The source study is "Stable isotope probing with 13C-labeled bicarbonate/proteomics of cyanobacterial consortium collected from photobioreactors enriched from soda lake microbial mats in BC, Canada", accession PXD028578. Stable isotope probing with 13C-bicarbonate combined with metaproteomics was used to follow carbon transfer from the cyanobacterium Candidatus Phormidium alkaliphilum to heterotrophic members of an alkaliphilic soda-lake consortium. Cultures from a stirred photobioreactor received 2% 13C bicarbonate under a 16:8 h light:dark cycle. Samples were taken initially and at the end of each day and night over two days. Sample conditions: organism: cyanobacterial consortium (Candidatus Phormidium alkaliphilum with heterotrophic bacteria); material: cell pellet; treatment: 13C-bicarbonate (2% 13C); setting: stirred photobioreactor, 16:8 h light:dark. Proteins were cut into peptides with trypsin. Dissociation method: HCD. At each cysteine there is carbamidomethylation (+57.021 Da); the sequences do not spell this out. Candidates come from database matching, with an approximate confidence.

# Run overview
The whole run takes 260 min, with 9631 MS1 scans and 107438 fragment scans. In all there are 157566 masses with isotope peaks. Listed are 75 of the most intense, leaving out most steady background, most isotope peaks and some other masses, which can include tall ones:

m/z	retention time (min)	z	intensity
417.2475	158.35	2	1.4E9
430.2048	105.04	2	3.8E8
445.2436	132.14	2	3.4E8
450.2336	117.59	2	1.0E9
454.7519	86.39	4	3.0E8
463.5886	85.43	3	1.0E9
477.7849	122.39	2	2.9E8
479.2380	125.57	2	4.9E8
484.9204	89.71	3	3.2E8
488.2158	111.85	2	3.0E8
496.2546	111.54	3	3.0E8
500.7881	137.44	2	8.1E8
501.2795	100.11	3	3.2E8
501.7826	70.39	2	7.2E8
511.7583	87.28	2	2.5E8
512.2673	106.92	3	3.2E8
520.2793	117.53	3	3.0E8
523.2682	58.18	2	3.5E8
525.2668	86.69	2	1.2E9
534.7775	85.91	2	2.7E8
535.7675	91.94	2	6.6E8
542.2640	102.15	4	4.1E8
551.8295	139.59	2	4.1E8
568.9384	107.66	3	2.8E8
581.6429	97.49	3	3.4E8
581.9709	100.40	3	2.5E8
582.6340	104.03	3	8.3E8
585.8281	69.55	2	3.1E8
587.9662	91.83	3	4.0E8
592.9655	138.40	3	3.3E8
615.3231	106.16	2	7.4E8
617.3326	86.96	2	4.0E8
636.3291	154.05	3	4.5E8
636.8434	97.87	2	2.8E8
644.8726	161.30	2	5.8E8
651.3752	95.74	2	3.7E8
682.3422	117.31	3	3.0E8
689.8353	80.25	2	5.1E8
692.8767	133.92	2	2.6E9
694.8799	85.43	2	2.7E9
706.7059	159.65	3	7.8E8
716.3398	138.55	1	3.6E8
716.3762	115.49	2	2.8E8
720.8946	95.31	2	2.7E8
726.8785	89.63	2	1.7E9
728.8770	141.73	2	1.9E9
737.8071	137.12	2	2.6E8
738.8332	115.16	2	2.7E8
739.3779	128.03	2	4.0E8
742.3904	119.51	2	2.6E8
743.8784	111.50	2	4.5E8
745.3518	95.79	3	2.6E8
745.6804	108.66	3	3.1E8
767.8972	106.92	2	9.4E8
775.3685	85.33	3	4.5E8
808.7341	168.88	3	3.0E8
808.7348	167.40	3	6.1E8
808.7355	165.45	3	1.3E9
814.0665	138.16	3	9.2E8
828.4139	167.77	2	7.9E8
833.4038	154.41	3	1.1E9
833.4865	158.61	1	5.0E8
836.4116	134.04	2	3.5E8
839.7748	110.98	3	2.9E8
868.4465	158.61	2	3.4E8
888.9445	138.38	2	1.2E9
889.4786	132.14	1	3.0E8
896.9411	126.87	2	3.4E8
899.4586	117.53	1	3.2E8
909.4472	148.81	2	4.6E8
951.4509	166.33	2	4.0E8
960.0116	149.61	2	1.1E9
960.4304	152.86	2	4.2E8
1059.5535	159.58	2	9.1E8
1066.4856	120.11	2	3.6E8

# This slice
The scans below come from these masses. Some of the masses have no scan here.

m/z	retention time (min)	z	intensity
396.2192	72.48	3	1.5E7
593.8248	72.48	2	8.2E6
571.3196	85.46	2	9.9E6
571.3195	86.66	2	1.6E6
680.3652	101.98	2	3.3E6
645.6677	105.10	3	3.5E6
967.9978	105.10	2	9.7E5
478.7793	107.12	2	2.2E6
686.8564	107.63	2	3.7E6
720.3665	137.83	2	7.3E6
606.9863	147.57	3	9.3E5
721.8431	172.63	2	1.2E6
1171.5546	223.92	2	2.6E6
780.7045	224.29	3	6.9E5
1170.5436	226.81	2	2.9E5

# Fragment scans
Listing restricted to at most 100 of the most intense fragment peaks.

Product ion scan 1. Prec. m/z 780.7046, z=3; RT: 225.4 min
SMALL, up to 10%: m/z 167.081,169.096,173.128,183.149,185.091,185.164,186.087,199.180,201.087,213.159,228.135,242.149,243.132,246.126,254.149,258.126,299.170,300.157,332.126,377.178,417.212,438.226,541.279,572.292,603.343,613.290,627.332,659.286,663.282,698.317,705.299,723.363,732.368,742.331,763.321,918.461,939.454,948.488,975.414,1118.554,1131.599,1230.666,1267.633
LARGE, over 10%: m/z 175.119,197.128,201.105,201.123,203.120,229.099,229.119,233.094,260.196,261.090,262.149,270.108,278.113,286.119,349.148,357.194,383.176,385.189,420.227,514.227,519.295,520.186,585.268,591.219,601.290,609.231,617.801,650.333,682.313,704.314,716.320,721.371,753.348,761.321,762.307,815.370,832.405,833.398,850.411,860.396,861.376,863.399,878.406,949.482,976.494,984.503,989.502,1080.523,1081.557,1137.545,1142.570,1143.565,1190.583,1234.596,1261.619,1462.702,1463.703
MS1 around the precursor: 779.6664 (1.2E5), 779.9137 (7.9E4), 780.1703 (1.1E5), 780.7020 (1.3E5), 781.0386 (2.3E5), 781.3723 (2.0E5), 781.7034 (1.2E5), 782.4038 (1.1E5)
Marked peaks: 1234.596 [y11], 850.411 [y7], 617.801 [y11(2+)], 721.371 [y6], 420.227 [y3], 591.219 [b5-H2O], 949.482 [y8], 201.105 [int PM-CO], 286.119 [int MPG], 650.333 [y5], 519.295 [y4], 861.376 [b8-NH3], 878.406 [b8], 385.189 [int GVPM], 1137.545 [y10], 229.099 [int PM], 762.307 [b7-NH3], 609.231 [b5], 278.113 [int YN], 349.148 [int YNA], 1080.523 [y9], 761.321 [b7-H2O], 585.268 [int PGMVEA], 260.196 [y2], 233.094 [a2], 201.123 [int VE-CO], 383.176 [int PMPG], 860.396 [b8-H2O], 832.405 [y7-H2O], 229.119 [int VE], 197.128 [int VP], 261.090 [b2], 520.186 [b4-H2O], 254.149 [int GVP], 332.126 [int EAM], 242.149 [int ALG], 299.170 [int NAL], 186.087 [int NA], 201.087 [int EA], 300.157 [int VEA]
What it could be:
  EMYNALGVPMPGMVEAMVCLK 0.99

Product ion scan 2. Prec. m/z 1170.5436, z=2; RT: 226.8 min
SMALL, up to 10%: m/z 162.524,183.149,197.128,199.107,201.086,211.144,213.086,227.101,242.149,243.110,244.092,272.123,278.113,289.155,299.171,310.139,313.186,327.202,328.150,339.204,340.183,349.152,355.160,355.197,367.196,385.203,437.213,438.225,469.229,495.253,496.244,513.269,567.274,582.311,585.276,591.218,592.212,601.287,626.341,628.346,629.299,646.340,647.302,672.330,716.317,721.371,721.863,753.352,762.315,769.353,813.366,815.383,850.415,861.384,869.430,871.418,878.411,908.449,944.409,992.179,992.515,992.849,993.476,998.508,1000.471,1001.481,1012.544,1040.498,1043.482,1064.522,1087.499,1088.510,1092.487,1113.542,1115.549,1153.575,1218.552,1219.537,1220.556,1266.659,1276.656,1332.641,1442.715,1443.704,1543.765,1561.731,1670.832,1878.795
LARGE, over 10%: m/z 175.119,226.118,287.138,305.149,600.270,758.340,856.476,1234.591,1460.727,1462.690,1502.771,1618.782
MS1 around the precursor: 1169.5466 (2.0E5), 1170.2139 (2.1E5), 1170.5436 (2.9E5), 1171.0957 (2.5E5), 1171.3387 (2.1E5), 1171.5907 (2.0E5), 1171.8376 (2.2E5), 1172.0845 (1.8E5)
Same neutral mass as scan 1, in a different charge state. Shared peaks include scan 1's b8, y6, y7 and y11.
Marked peaks: 1462.690 [y13], 1234.591 [y11], 1618.782 [y15], 1088.510 [b10-H2O], 242.149 [int ALG], 591.218 [b5-H2O], 850.415 [y7], 349.152 [int YNA], 861.384 [b8-NH3], 762.315 [b7-NH3], 721.371 [y6], 878.411 [b8], 592.212 [b5-NH3], 1543.765 [y14-H2O], 1561.731 [y14], 299.171 [int NAL], 1040.498 [y19(2+)]
What it could be:
  EMYNALGVPMPGMVEAMVCLK 0.90

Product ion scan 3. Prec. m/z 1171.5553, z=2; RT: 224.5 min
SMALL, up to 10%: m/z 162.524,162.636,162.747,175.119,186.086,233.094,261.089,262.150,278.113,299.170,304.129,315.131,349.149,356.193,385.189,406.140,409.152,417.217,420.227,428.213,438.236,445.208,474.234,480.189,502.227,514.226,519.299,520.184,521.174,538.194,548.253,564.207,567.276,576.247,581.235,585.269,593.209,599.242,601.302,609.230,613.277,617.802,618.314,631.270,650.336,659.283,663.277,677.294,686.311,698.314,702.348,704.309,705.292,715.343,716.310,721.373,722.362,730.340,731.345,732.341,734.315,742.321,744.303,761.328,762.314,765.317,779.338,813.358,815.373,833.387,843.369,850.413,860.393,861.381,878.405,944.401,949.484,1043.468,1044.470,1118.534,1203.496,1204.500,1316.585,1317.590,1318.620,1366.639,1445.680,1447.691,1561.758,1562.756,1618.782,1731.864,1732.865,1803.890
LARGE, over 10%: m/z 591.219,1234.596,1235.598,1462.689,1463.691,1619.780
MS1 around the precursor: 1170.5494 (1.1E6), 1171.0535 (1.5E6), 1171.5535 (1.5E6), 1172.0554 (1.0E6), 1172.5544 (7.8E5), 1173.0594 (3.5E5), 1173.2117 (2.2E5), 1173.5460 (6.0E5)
Marked peaks: 1463.691 [y13 iso1], 1462.689 [y13], 1235.598 [y11 iso1], 1619.780 [y15 iso1], 1234.596 [y11], 591.219 [b5-H2O], 762.314 [b7-NH3], 609.230 [b5], 1618.782 [y15], 861.381 [b8-NH3], 1732.865 [y16 iso1], 721.373 [y6], 850.413 [y7], 349.149 [int YNA], 1562.756 [y14 iso1], 878.405 [b8], 420.227 [y3], 480.189 [int MYNA], 650.336 [y5], 833.387 [y7-NH3], 779.338 [b7], 261.089 [b2], 585.269 [int PGMVEA], 761.328 [b7-H2O], 409.152 [int MYN], 705.292 [b6-NH3], 519.299 [y4], 299.170 [int NAL], 385.189 [int GVPM], 1561.758 [y14], 521.174 [b4-NH3], 520.184 [b4-H2O], 704.309 [b6-H2O], 860.393 [b8-H2O], 233.094 [a2], 1731.864 [y16], 949.484 [y8], 356.193 [int NALG], 406.140 [b3-H2O], 581.235 [a5], 538.194 [b4], 617.802 [y11(2+)]
What it could be:
  EMYNALGVPMPGMVEAMVCLK as its M+2 isotope 0.99

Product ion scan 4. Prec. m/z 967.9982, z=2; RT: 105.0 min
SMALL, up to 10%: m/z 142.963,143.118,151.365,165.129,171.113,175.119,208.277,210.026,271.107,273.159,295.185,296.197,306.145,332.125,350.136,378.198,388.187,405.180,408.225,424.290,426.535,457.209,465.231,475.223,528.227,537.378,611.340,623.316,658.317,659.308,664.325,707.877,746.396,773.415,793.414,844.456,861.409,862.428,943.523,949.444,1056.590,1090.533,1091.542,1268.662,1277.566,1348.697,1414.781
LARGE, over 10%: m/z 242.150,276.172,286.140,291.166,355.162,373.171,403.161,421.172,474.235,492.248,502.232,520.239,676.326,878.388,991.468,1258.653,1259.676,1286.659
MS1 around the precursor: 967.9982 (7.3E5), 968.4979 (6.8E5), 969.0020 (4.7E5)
Marked peaks: 676.326 [y7], 1286.659 [y13], 355.162 [b4-H2O], 502.232 [b5-H2O], 1258.653 [b12], 276.172 [int FK], 492.248 [a5], 373.171 [b4], 991.468 [y10], 520.239 [b5], 286.140 [b3], 291.166 [y3], 878.388 [y9], 273.159 [y3-H2O], 143.118 [a2], 1091.542 [y11 iso1], 465.231 [y5], 332.125 [int DSF-H2O], 658.317 [y7-H2O], 171.113 [b2], 943.523 [b9], 1268.662 [y13-H2O], 611.340 [int PVVLSD], 296.197 [int PVV], 707.877 [y14(2+)], 378.198 [y4], 424.290 [int KPVV], 350.136 [int DSF], 844.456 [b8], 1090.533 [y11]
What it could be:
  AVDSFKPVVLSDPNSSGSK as its M+1 isotope 0.99

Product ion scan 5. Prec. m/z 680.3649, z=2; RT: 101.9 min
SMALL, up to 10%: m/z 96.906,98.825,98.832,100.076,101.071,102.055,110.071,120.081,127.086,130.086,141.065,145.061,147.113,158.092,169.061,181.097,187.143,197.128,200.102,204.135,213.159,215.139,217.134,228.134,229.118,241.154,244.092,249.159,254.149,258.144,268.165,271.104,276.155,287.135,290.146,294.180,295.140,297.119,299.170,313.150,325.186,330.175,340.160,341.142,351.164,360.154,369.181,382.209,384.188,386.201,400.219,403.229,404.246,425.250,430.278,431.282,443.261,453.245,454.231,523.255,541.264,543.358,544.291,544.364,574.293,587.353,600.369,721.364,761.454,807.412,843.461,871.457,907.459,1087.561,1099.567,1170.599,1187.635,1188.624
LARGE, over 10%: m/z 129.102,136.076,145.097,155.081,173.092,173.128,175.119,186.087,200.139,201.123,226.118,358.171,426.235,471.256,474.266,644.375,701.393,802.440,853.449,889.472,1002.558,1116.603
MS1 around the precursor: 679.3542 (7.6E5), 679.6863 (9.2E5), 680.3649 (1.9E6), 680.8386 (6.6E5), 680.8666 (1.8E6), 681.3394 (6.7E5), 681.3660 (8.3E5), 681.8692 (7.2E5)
Marked peaks: 889.472 [y9], 802.440 [y8], 701.393 [y7], 175.119 [y1], 173.092 [b2], 1002.558 [y10], 226.118 [b3-H2O], 155.081 [b2-H2O], 358.171 [b4], 186.087 [int AN], 145.097 [a2], 474.266 [y4], 173.128 [int LS-CO], 1116.603 [y11], 200.139 [int NL-CO], 201.123 [int LS], 471.256 [b5], 644.375 [y6], 290.146 [y2], 228.134 [int NL], 454.231 [b5-NH3], 299.170 [int ANL], 287.135 [int TAN], 1187.635 [y12], 443.261 [a5], 453.245 [b5-H2O], 341.142 [b4-NH3], 403.229 [y3], 541.264 [b6-NH3], 871.457 [y9-H2O], 340.160 [b4-H2O], 158.092 [y1-NH3], 400.219 [int TANL], 587.353 [y5], 386.201 [y3-NH3], 1099.567 [y11-NH3], 330.175 [a4], 229.118 [int ID]
What it could be:
  ATANLSTGGIAIDR 0.99

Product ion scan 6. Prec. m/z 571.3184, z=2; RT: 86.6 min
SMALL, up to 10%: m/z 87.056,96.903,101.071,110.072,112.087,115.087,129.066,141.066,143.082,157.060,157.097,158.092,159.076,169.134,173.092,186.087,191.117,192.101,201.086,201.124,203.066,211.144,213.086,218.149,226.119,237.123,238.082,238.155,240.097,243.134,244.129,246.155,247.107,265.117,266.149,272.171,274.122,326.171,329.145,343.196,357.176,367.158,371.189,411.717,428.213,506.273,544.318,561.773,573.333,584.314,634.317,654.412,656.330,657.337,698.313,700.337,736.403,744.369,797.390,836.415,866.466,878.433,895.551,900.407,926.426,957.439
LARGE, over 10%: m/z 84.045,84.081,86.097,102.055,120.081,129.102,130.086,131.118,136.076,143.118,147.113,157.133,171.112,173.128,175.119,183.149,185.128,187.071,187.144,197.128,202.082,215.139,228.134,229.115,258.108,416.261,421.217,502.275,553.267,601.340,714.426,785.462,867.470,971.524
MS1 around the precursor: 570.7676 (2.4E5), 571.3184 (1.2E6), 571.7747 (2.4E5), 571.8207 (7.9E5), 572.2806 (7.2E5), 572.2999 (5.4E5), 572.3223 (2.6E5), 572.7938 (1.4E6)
Marked peaks: 86.097 [imm. L/I], 143.118 [a2], 601.340 [y6], 175.119 [y1], 258.108 [int GEA], 971.524 [y10], 714.426 [y7], 171.112 [b2], 785.462 [y8], 228.134 [b3], 84.045 [imm. E-H2O], 416.261 [y4], 102.055 [imm. E], 544.318 [y5], 158.092 [y1-NH3], 101.071 [imm. Q], 246.155 [y2], 357.176 [b4], 240.097 [int GEA-H2O], 428.213 [b5], 112.087 [imm. R-NH3], 371.189 [int GEAI], 584.314 [y6-NH3]
What it could be:
  AVGEAIGQGLAR 0.99

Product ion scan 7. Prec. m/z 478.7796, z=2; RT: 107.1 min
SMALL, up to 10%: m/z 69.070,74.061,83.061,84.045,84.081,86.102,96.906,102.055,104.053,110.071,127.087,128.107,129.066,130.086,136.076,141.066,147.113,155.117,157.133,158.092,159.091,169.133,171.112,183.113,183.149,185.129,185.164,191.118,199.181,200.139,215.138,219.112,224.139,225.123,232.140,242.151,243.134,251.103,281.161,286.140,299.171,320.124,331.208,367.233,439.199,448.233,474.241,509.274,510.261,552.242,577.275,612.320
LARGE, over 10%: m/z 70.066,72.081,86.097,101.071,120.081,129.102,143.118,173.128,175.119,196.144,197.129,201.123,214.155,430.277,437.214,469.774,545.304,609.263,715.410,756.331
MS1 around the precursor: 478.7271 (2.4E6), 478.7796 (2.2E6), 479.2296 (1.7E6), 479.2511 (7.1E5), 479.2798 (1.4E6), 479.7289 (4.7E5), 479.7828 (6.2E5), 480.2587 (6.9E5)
Marked peaks: 86.097 [imm. L/I], 545.304 [y5], 175.119 [y1], 72.081 [imm. V], 469.774 [prec-H2O(2+)], 715.410 [y7], 430.277 [y4], 101.071 [a1], 214.155 [a2], 84.045 [imm. Q-NH3], 232.140 [y2], 331.208 [y3], 224.139 [b2-H2O], 225.123 [b2-NH3], 242.151 [b2], 509.274 [b5-H2O], 286.140 [int GID], 158.092 [y1-NH3], 281.161 [b3-H2O], 299.171 [b3], 510.261 [b5-NH3]
What it could be:
  QLGIDVVGR 0.99

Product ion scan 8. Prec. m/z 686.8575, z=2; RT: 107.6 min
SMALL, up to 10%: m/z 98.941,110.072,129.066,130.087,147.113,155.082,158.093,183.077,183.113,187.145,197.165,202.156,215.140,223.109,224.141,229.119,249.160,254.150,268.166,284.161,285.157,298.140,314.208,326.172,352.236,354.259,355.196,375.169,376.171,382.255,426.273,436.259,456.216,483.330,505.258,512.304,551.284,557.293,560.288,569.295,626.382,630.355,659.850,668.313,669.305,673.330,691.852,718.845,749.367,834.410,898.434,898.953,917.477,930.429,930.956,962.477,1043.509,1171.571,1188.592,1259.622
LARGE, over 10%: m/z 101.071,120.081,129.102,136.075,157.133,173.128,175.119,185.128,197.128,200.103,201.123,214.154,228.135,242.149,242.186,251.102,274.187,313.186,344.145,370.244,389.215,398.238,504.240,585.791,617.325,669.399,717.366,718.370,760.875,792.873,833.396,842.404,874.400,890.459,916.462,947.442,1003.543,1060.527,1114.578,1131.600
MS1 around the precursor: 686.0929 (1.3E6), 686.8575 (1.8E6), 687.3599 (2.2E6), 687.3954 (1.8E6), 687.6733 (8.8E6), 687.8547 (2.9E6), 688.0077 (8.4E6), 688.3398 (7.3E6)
Marked peaks: 274.187 [y2], 947.442 [y8], 175.119 [y1], 313.186 [b3], 101.071 [imm. Q], 1060.527 [y9], 718.370 [y6], 185.128 [b2], 157.133 [a2], 833.396 [y7], 504.240 [y4], 617.325 [y5], 585.791 [y10-H2O(2+)], 344.145 [int IDD], 389.215 [y3], 1188.592 [y10], 158.093 [y1-NH3], 426.273 [b4], 1259.622 [y11]
What it could be:
  IAQLNDTIDDVR 0.99
Probable co-eluting peptide: IKQIPLDEFAAK (2+), giving 147.113 [y1], 242.186 [b2], 370.244 [b3], 483.330 [b4], 890.459 [y8], 1003.543 [y9], 1131.600 [y10]

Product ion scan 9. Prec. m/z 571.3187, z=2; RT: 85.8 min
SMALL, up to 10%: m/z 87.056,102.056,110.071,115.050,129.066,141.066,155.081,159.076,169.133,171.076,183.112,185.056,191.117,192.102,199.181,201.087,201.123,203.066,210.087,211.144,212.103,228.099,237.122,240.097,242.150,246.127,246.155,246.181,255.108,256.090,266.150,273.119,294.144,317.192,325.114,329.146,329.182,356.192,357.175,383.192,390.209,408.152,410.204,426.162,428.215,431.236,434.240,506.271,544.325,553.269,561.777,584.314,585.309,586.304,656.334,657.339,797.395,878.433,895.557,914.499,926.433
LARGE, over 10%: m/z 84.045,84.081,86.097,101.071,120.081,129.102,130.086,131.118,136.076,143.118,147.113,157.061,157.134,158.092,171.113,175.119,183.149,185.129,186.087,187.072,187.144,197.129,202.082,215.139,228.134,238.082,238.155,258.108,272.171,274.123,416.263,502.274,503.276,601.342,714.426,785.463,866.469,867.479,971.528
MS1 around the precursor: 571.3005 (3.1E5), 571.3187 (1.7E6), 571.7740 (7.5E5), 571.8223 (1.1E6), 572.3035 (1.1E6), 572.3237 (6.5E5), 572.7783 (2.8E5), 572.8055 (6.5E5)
The same precursor as scan 6. Recurring here: that scan's y1, y2, y4, y5, y6, y7, y8 and y10.
Marked peaks: 86.097 [imm. L/I], 601.342 [y6], 143.118 [a2], 175.119 [y1], 714.426 [y7], 258.108 [int GEA], 971.528 [y10], 785.463 [y8], 171.113 [b2], 158.092 [y1-NH3], 228.134 [b3], 84.045 [imm. E-H2O], 416.263 [y4], 101.071 [imm. Q], 246.155 [y2], 584.314 [y6-NH3], 357.175 [b4], 544.325 [y5], 240.097 [int GEA-H2O], 329.182 [a4], 102.056 [imm. E], 428.215 [b5], 242.150 [int AIG], 410.204 [b5-H2O], 356.192 [int IGQG], 914.499 [y9]
What it could be:
  AVGEAIGQGLAR 0.99

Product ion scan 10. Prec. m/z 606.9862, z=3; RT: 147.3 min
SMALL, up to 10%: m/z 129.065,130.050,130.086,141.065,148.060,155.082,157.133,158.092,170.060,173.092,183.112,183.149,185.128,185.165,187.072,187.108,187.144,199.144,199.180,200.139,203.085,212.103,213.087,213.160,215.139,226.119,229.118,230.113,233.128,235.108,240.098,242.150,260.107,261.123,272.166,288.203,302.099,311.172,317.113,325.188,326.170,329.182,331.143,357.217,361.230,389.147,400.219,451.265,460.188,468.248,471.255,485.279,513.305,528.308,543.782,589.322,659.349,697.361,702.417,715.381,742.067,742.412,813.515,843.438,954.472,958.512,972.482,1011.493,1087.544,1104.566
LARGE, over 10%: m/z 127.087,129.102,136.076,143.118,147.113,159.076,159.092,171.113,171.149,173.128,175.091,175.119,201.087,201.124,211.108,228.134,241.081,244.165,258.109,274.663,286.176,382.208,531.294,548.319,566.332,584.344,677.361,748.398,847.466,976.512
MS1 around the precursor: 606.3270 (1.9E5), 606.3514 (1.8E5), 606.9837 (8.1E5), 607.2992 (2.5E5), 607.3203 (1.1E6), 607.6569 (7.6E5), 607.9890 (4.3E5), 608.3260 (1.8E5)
Marked peaks: 548.319 [y4], 748.398 [y6], 175.119 [y1], 847.466 [y7], 136.076 [imm. Y], 677.361 [y5], 228.134 [b2], 976.512 [y8], 584.344 [b6], 258.109 [int QE], 201.124 [int EV-CO], 143.118 [int VA-CO], 531.294 [y4-NH3], 286.176 [int TAI], 566.332 [b6-H2O], 211.108 [b2-NH3], 201.087 [int AE], 382.208 [b4-H2O], 171.113 [int VA], 175.091 [int AM-CO], 274.663 [y4(2+)], 389.147 [int MQE], 260.107 [int MQ], 972.482 [b9], 173.092 [int TA], 513.305 [b5], 288.203 [y2], 400.219 [b4], 311.172 [b3-H2O], 203.085 [int AM], 157.133 [int AI-CO], 261.123 [int PY], 329.182 [b3], 1104.566 [y9], 460.188 [int AMQE], 230.113 [int QT], 185.128 [int AI], 659.349 [y5-H2O], 331.143 [int AMQ], 229.118 [int EV], 233.128 [int PY-CO], 954.472 [b9-H2O], 200.139 [a2], 543.782 [y9-H2O(2+)], 715.381 [b7], 212.103 [int QT-H2O], 240.098 [int QE-H2O], 451.265 [y3], 1087.544 [y9-NH3], 843.438 [b8], 155.082 [int TA-H2O], 158.092 [y1-NH3]
What it could be:
  VQTAIAMQEVAEPYIR 0.99

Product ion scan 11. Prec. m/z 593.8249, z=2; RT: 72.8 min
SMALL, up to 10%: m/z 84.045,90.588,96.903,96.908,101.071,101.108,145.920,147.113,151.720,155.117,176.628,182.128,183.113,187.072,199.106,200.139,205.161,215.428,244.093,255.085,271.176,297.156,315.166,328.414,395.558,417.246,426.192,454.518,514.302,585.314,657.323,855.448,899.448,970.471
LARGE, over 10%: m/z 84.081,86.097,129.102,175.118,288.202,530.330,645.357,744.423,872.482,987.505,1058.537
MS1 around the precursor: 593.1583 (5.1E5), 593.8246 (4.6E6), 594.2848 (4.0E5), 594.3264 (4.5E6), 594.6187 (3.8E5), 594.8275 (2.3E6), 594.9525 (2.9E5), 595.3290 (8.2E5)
Marked peaks: 84.081 [imm. K-NH3], 288.202 [y2], 987.505 [y8], 530.330 [y4], 175.118 [y1], 645.357 [y5], 1058.537 [y9], 872.482 [y7], 86.097 [imm. L/I], 744.423 [y6], 101.108 [a1], 315.166 [b3], 200.139 [b2], 585.314 [prec-NH3(2+)], 183.113 [b2-NH3], 271.176 [y2-NH3], 417.246 [y3], 182.128 [b2-H2O], 899.448 [b8], 855.448 [y7-NH3], 244.093 [int DQ], 101.071 [imm. Q], 84.045 [imm. E-H2O], 657.323 [b6], 297.156 [b3-H2O], 187.072 [int AD]
What it could be:
  KADQVDLEIR 0.99

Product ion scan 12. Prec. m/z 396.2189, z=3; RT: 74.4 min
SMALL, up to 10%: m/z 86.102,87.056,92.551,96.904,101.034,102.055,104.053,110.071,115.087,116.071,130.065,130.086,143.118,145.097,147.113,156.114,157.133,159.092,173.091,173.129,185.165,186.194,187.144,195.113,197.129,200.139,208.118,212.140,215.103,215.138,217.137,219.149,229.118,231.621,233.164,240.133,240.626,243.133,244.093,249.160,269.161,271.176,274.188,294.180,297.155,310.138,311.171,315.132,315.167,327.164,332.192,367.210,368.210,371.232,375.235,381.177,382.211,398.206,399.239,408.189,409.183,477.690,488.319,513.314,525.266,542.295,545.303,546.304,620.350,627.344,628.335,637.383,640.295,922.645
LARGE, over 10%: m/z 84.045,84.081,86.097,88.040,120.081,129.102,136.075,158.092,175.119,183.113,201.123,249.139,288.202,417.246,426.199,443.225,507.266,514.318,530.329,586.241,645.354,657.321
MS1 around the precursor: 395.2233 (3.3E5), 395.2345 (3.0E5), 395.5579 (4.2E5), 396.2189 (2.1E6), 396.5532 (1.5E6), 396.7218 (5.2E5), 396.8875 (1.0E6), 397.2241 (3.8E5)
The same neutral mass as scan 11, at another charge, but 2 min later. Shared peaks include that scan's b2, b3, b6, y1, y2, y3, y4 and y5.
Marked peaks: 86.097 [imm. L/I], 288.202 [y2], 175.119 [y1], 417.246 [y3], 530.329 [y4], 84.081 [imm. K-NH3], 645.354 [y5], 84.045 [imm. E-H2O], 443.225 [b4], 426.199 [b4-NH3], 88.040 [imm. D], 657.321 [b6], 201.123 [int DL-CO], 183.113 [b2-NH3], 158.092 [y1-NH3], 271.176 [y2-NH3], 102.055 [imm. E], 542.295 [b5], 315.167 [b3], 627.344 [y5-H2O], 399.239 [y3-H2O], 244.093 [int DQ], 525.266 [b5-NH3], 229.118 [int DL], 243.133 [int LE], 297.155 [b3-H2O], 215.103 [int VD], 215.138 [int LE-CO], 200.139 [b2], 628.335 [y5-NH3], 640.295 [b6-NH3], 315.132 [int ADQ]
What it could be:
  KADQVDLEIR 0.99

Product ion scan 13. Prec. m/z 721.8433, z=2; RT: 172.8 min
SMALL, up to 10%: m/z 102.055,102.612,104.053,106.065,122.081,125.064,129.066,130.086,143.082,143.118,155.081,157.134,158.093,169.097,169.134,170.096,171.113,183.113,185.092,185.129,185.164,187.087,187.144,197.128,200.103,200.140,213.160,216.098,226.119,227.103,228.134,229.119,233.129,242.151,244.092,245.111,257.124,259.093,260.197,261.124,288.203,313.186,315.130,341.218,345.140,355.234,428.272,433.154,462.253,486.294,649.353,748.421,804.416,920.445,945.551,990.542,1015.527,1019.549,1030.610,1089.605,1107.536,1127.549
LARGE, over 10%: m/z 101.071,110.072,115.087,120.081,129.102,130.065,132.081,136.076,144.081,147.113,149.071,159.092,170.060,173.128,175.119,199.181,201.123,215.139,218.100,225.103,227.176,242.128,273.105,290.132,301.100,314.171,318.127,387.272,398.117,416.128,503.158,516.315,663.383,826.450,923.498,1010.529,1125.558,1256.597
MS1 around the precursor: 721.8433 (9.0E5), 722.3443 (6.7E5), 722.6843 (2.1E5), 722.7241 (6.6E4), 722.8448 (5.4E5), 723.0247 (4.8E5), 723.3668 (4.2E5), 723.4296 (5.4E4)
Marked peaks: 159.092 [imm. W], 1125.558 [y9], 923.498 [y7], 290.132 [a2], 1010.529 [y8], 175.119 [y1], 136.076 [imm. Y], 120.081 [imm. F], 1256.597 [y10], 663.383 [y5], 318.127 [b2], 826.450 [y6], 201.123 [int EV-CO], 387.272 [y3], 516.315 [y4], 433.154 [b3], 288.203 [y2], 185.164 [int VI-CO], 102.055 [imm. E], 462.253 [y7(2+)], 104.053 [imm. M], 158.093 [y1-NH3], 229.119 [int EV], 213.160 [int VI], 185.092 [int SP], 261.124 [int PY], 233.129 [int PY-CO]
What it could be:
  WMDSPYFEVIR 0.99

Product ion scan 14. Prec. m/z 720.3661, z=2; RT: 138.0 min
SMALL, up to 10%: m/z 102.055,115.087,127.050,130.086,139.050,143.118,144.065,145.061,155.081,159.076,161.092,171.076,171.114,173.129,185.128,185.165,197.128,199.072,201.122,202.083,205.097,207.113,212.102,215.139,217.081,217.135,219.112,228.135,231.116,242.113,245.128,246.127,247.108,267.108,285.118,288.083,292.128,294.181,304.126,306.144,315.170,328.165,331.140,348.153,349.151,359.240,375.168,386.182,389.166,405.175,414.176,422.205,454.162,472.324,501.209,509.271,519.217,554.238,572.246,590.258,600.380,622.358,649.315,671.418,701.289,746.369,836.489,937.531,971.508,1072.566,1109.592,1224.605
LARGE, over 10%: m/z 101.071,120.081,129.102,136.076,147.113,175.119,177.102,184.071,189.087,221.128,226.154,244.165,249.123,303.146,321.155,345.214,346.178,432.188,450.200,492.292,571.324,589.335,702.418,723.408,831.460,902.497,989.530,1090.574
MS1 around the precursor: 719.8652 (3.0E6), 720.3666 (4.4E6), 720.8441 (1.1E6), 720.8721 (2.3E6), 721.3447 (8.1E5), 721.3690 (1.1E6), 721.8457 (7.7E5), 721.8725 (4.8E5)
Marked peaks: 589.335 [y5], 120.081 [imm. F], 244.165 [y2], 321.155 [a4], 989.530 [y9], 184.071 [b3-H2O], 1090.574 [y10], 177.102 [int GF-CO], 702.418 [y6], 346.178 [int PFT], 902.497 [y8], 831.460 [y7], 345.214 [y3], 129.102 [y1-H2O], 221.128 [int FT-CO], 147.113 [y1], 571.324 [y5-H2O], 189.087 [int TS], 249.123 [int FT], 432.188 [b5-H2O], 450.200 [b5], 226.154 [y2-H2O], 349.151 [b4], 306.144 [int GFT], 145.061 [b2], 205.097 [int GF], 389.166 [int TSAE], 202.083 [b3], 102.055 [imm. E], 127.050 [b2-H2O], 245.128 [int PF], 328.165 [int PFT-H2O], 331.140 [b4-H2O], 130.086 [y1-NH3], 422.205 [a5], 171.076 [int TS-H2O], 519.217 [b6-H2O], 159.076 [int SA], 590.258 [b7-H2O], 161.092 [int TS-CO], 217.135 [int PF-CO], 292.128 [int SGF], 1072.566 [y10-H2O]
What it could be:
  GSGFTSAEIPFTPK as its M+1 isotope 0.99

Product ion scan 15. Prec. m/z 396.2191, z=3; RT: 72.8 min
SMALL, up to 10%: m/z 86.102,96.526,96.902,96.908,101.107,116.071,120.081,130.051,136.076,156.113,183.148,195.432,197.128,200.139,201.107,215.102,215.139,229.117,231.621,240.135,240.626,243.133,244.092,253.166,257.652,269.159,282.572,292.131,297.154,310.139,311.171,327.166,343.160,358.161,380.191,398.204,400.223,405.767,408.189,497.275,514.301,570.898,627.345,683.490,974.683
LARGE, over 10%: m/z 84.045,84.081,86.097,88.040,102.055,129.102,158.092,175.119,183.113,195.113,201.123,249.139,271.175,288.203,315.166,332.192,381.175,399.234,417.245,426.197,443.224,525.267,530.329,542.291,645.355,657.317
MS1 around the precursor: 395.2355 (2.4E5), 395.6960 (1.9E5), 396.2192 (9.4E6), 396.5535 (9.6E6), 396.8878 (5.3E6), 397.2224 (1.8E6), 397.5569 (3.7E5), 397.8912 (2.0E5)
Same neutral mass as scan 11, at another charge and at about the same time. Recurring here: that scan's b2, b3, b6, y1, y2, y3, y4 and y5.
Marked peaks: 288.203 [y2], 530.329 [y4], 645.355 [y5], 86.097 [imm. L/I], 417.245 [y3], 175.119 [y1], 84.081 [imm. K-NH3], 426.197 [b4-NH3], 443.224 [b4], 84.045 [imm. E-H2O], 88.040 [imm. D], 201.123 [int DL-CO], 657.317 [b6], 315.166 [b3], 102.055 [imm. E], 525.267 [b5-NH3], 183.113 [b2-NH3], 271.175 [y2-NH3], 542.291 [b5], 399.234 [y3-H2O], 158.092 [y1-NH3], 244.092 [int DQ], 215.139 [int LE-CO], 243.133 [int LE], 215.102 [int VD], 297.154 [b3-H2O], 229.117 [int DL], 627.345 [y5-H2O], 358.161 [int DLE], 200.139 [b2], 343.160 [int DQV], 400.223 [y3-NH3], 514.301 [a5], 101.107 [a1]
What it could be:
  KADQVDLEIR 0.99

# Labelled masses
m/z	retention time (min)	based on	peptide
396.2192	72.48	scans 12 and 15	KADQVDLEIR
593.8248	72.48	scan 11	KADQVDLEIR
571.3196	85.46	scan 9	AVGEAIGQGLAR
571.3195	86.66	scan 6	AVGEAIGQGLAR
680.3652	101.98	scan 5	ATANLSTGGIAIDR
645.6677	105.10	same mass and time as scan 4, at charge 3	AVDSFKPVVLSDPNSSGSK as its M+1 isotope
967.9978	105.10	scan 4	AVDSFKPVVLSDPNSSGSK as its M+1 isotope
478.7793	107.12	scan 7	QLGIDVVGR
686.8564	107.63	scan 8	IAQLNDTIDDVR
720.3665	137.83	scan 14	GSGFTSAEIPFTPK as its M+1 isotope
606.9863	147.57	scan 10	VQTAIAMQEVAEPYIR
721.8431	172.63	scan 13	WMDSPYFEVIR
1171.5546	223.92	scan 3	EMYNALGVPMPGMVEAMVCLK as its M+2 isotope
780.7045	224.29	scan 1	EMYNALGVPMPGMVEAMVCLK
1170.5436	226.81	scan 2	EMYNALGVPMPGMVEAMVCLK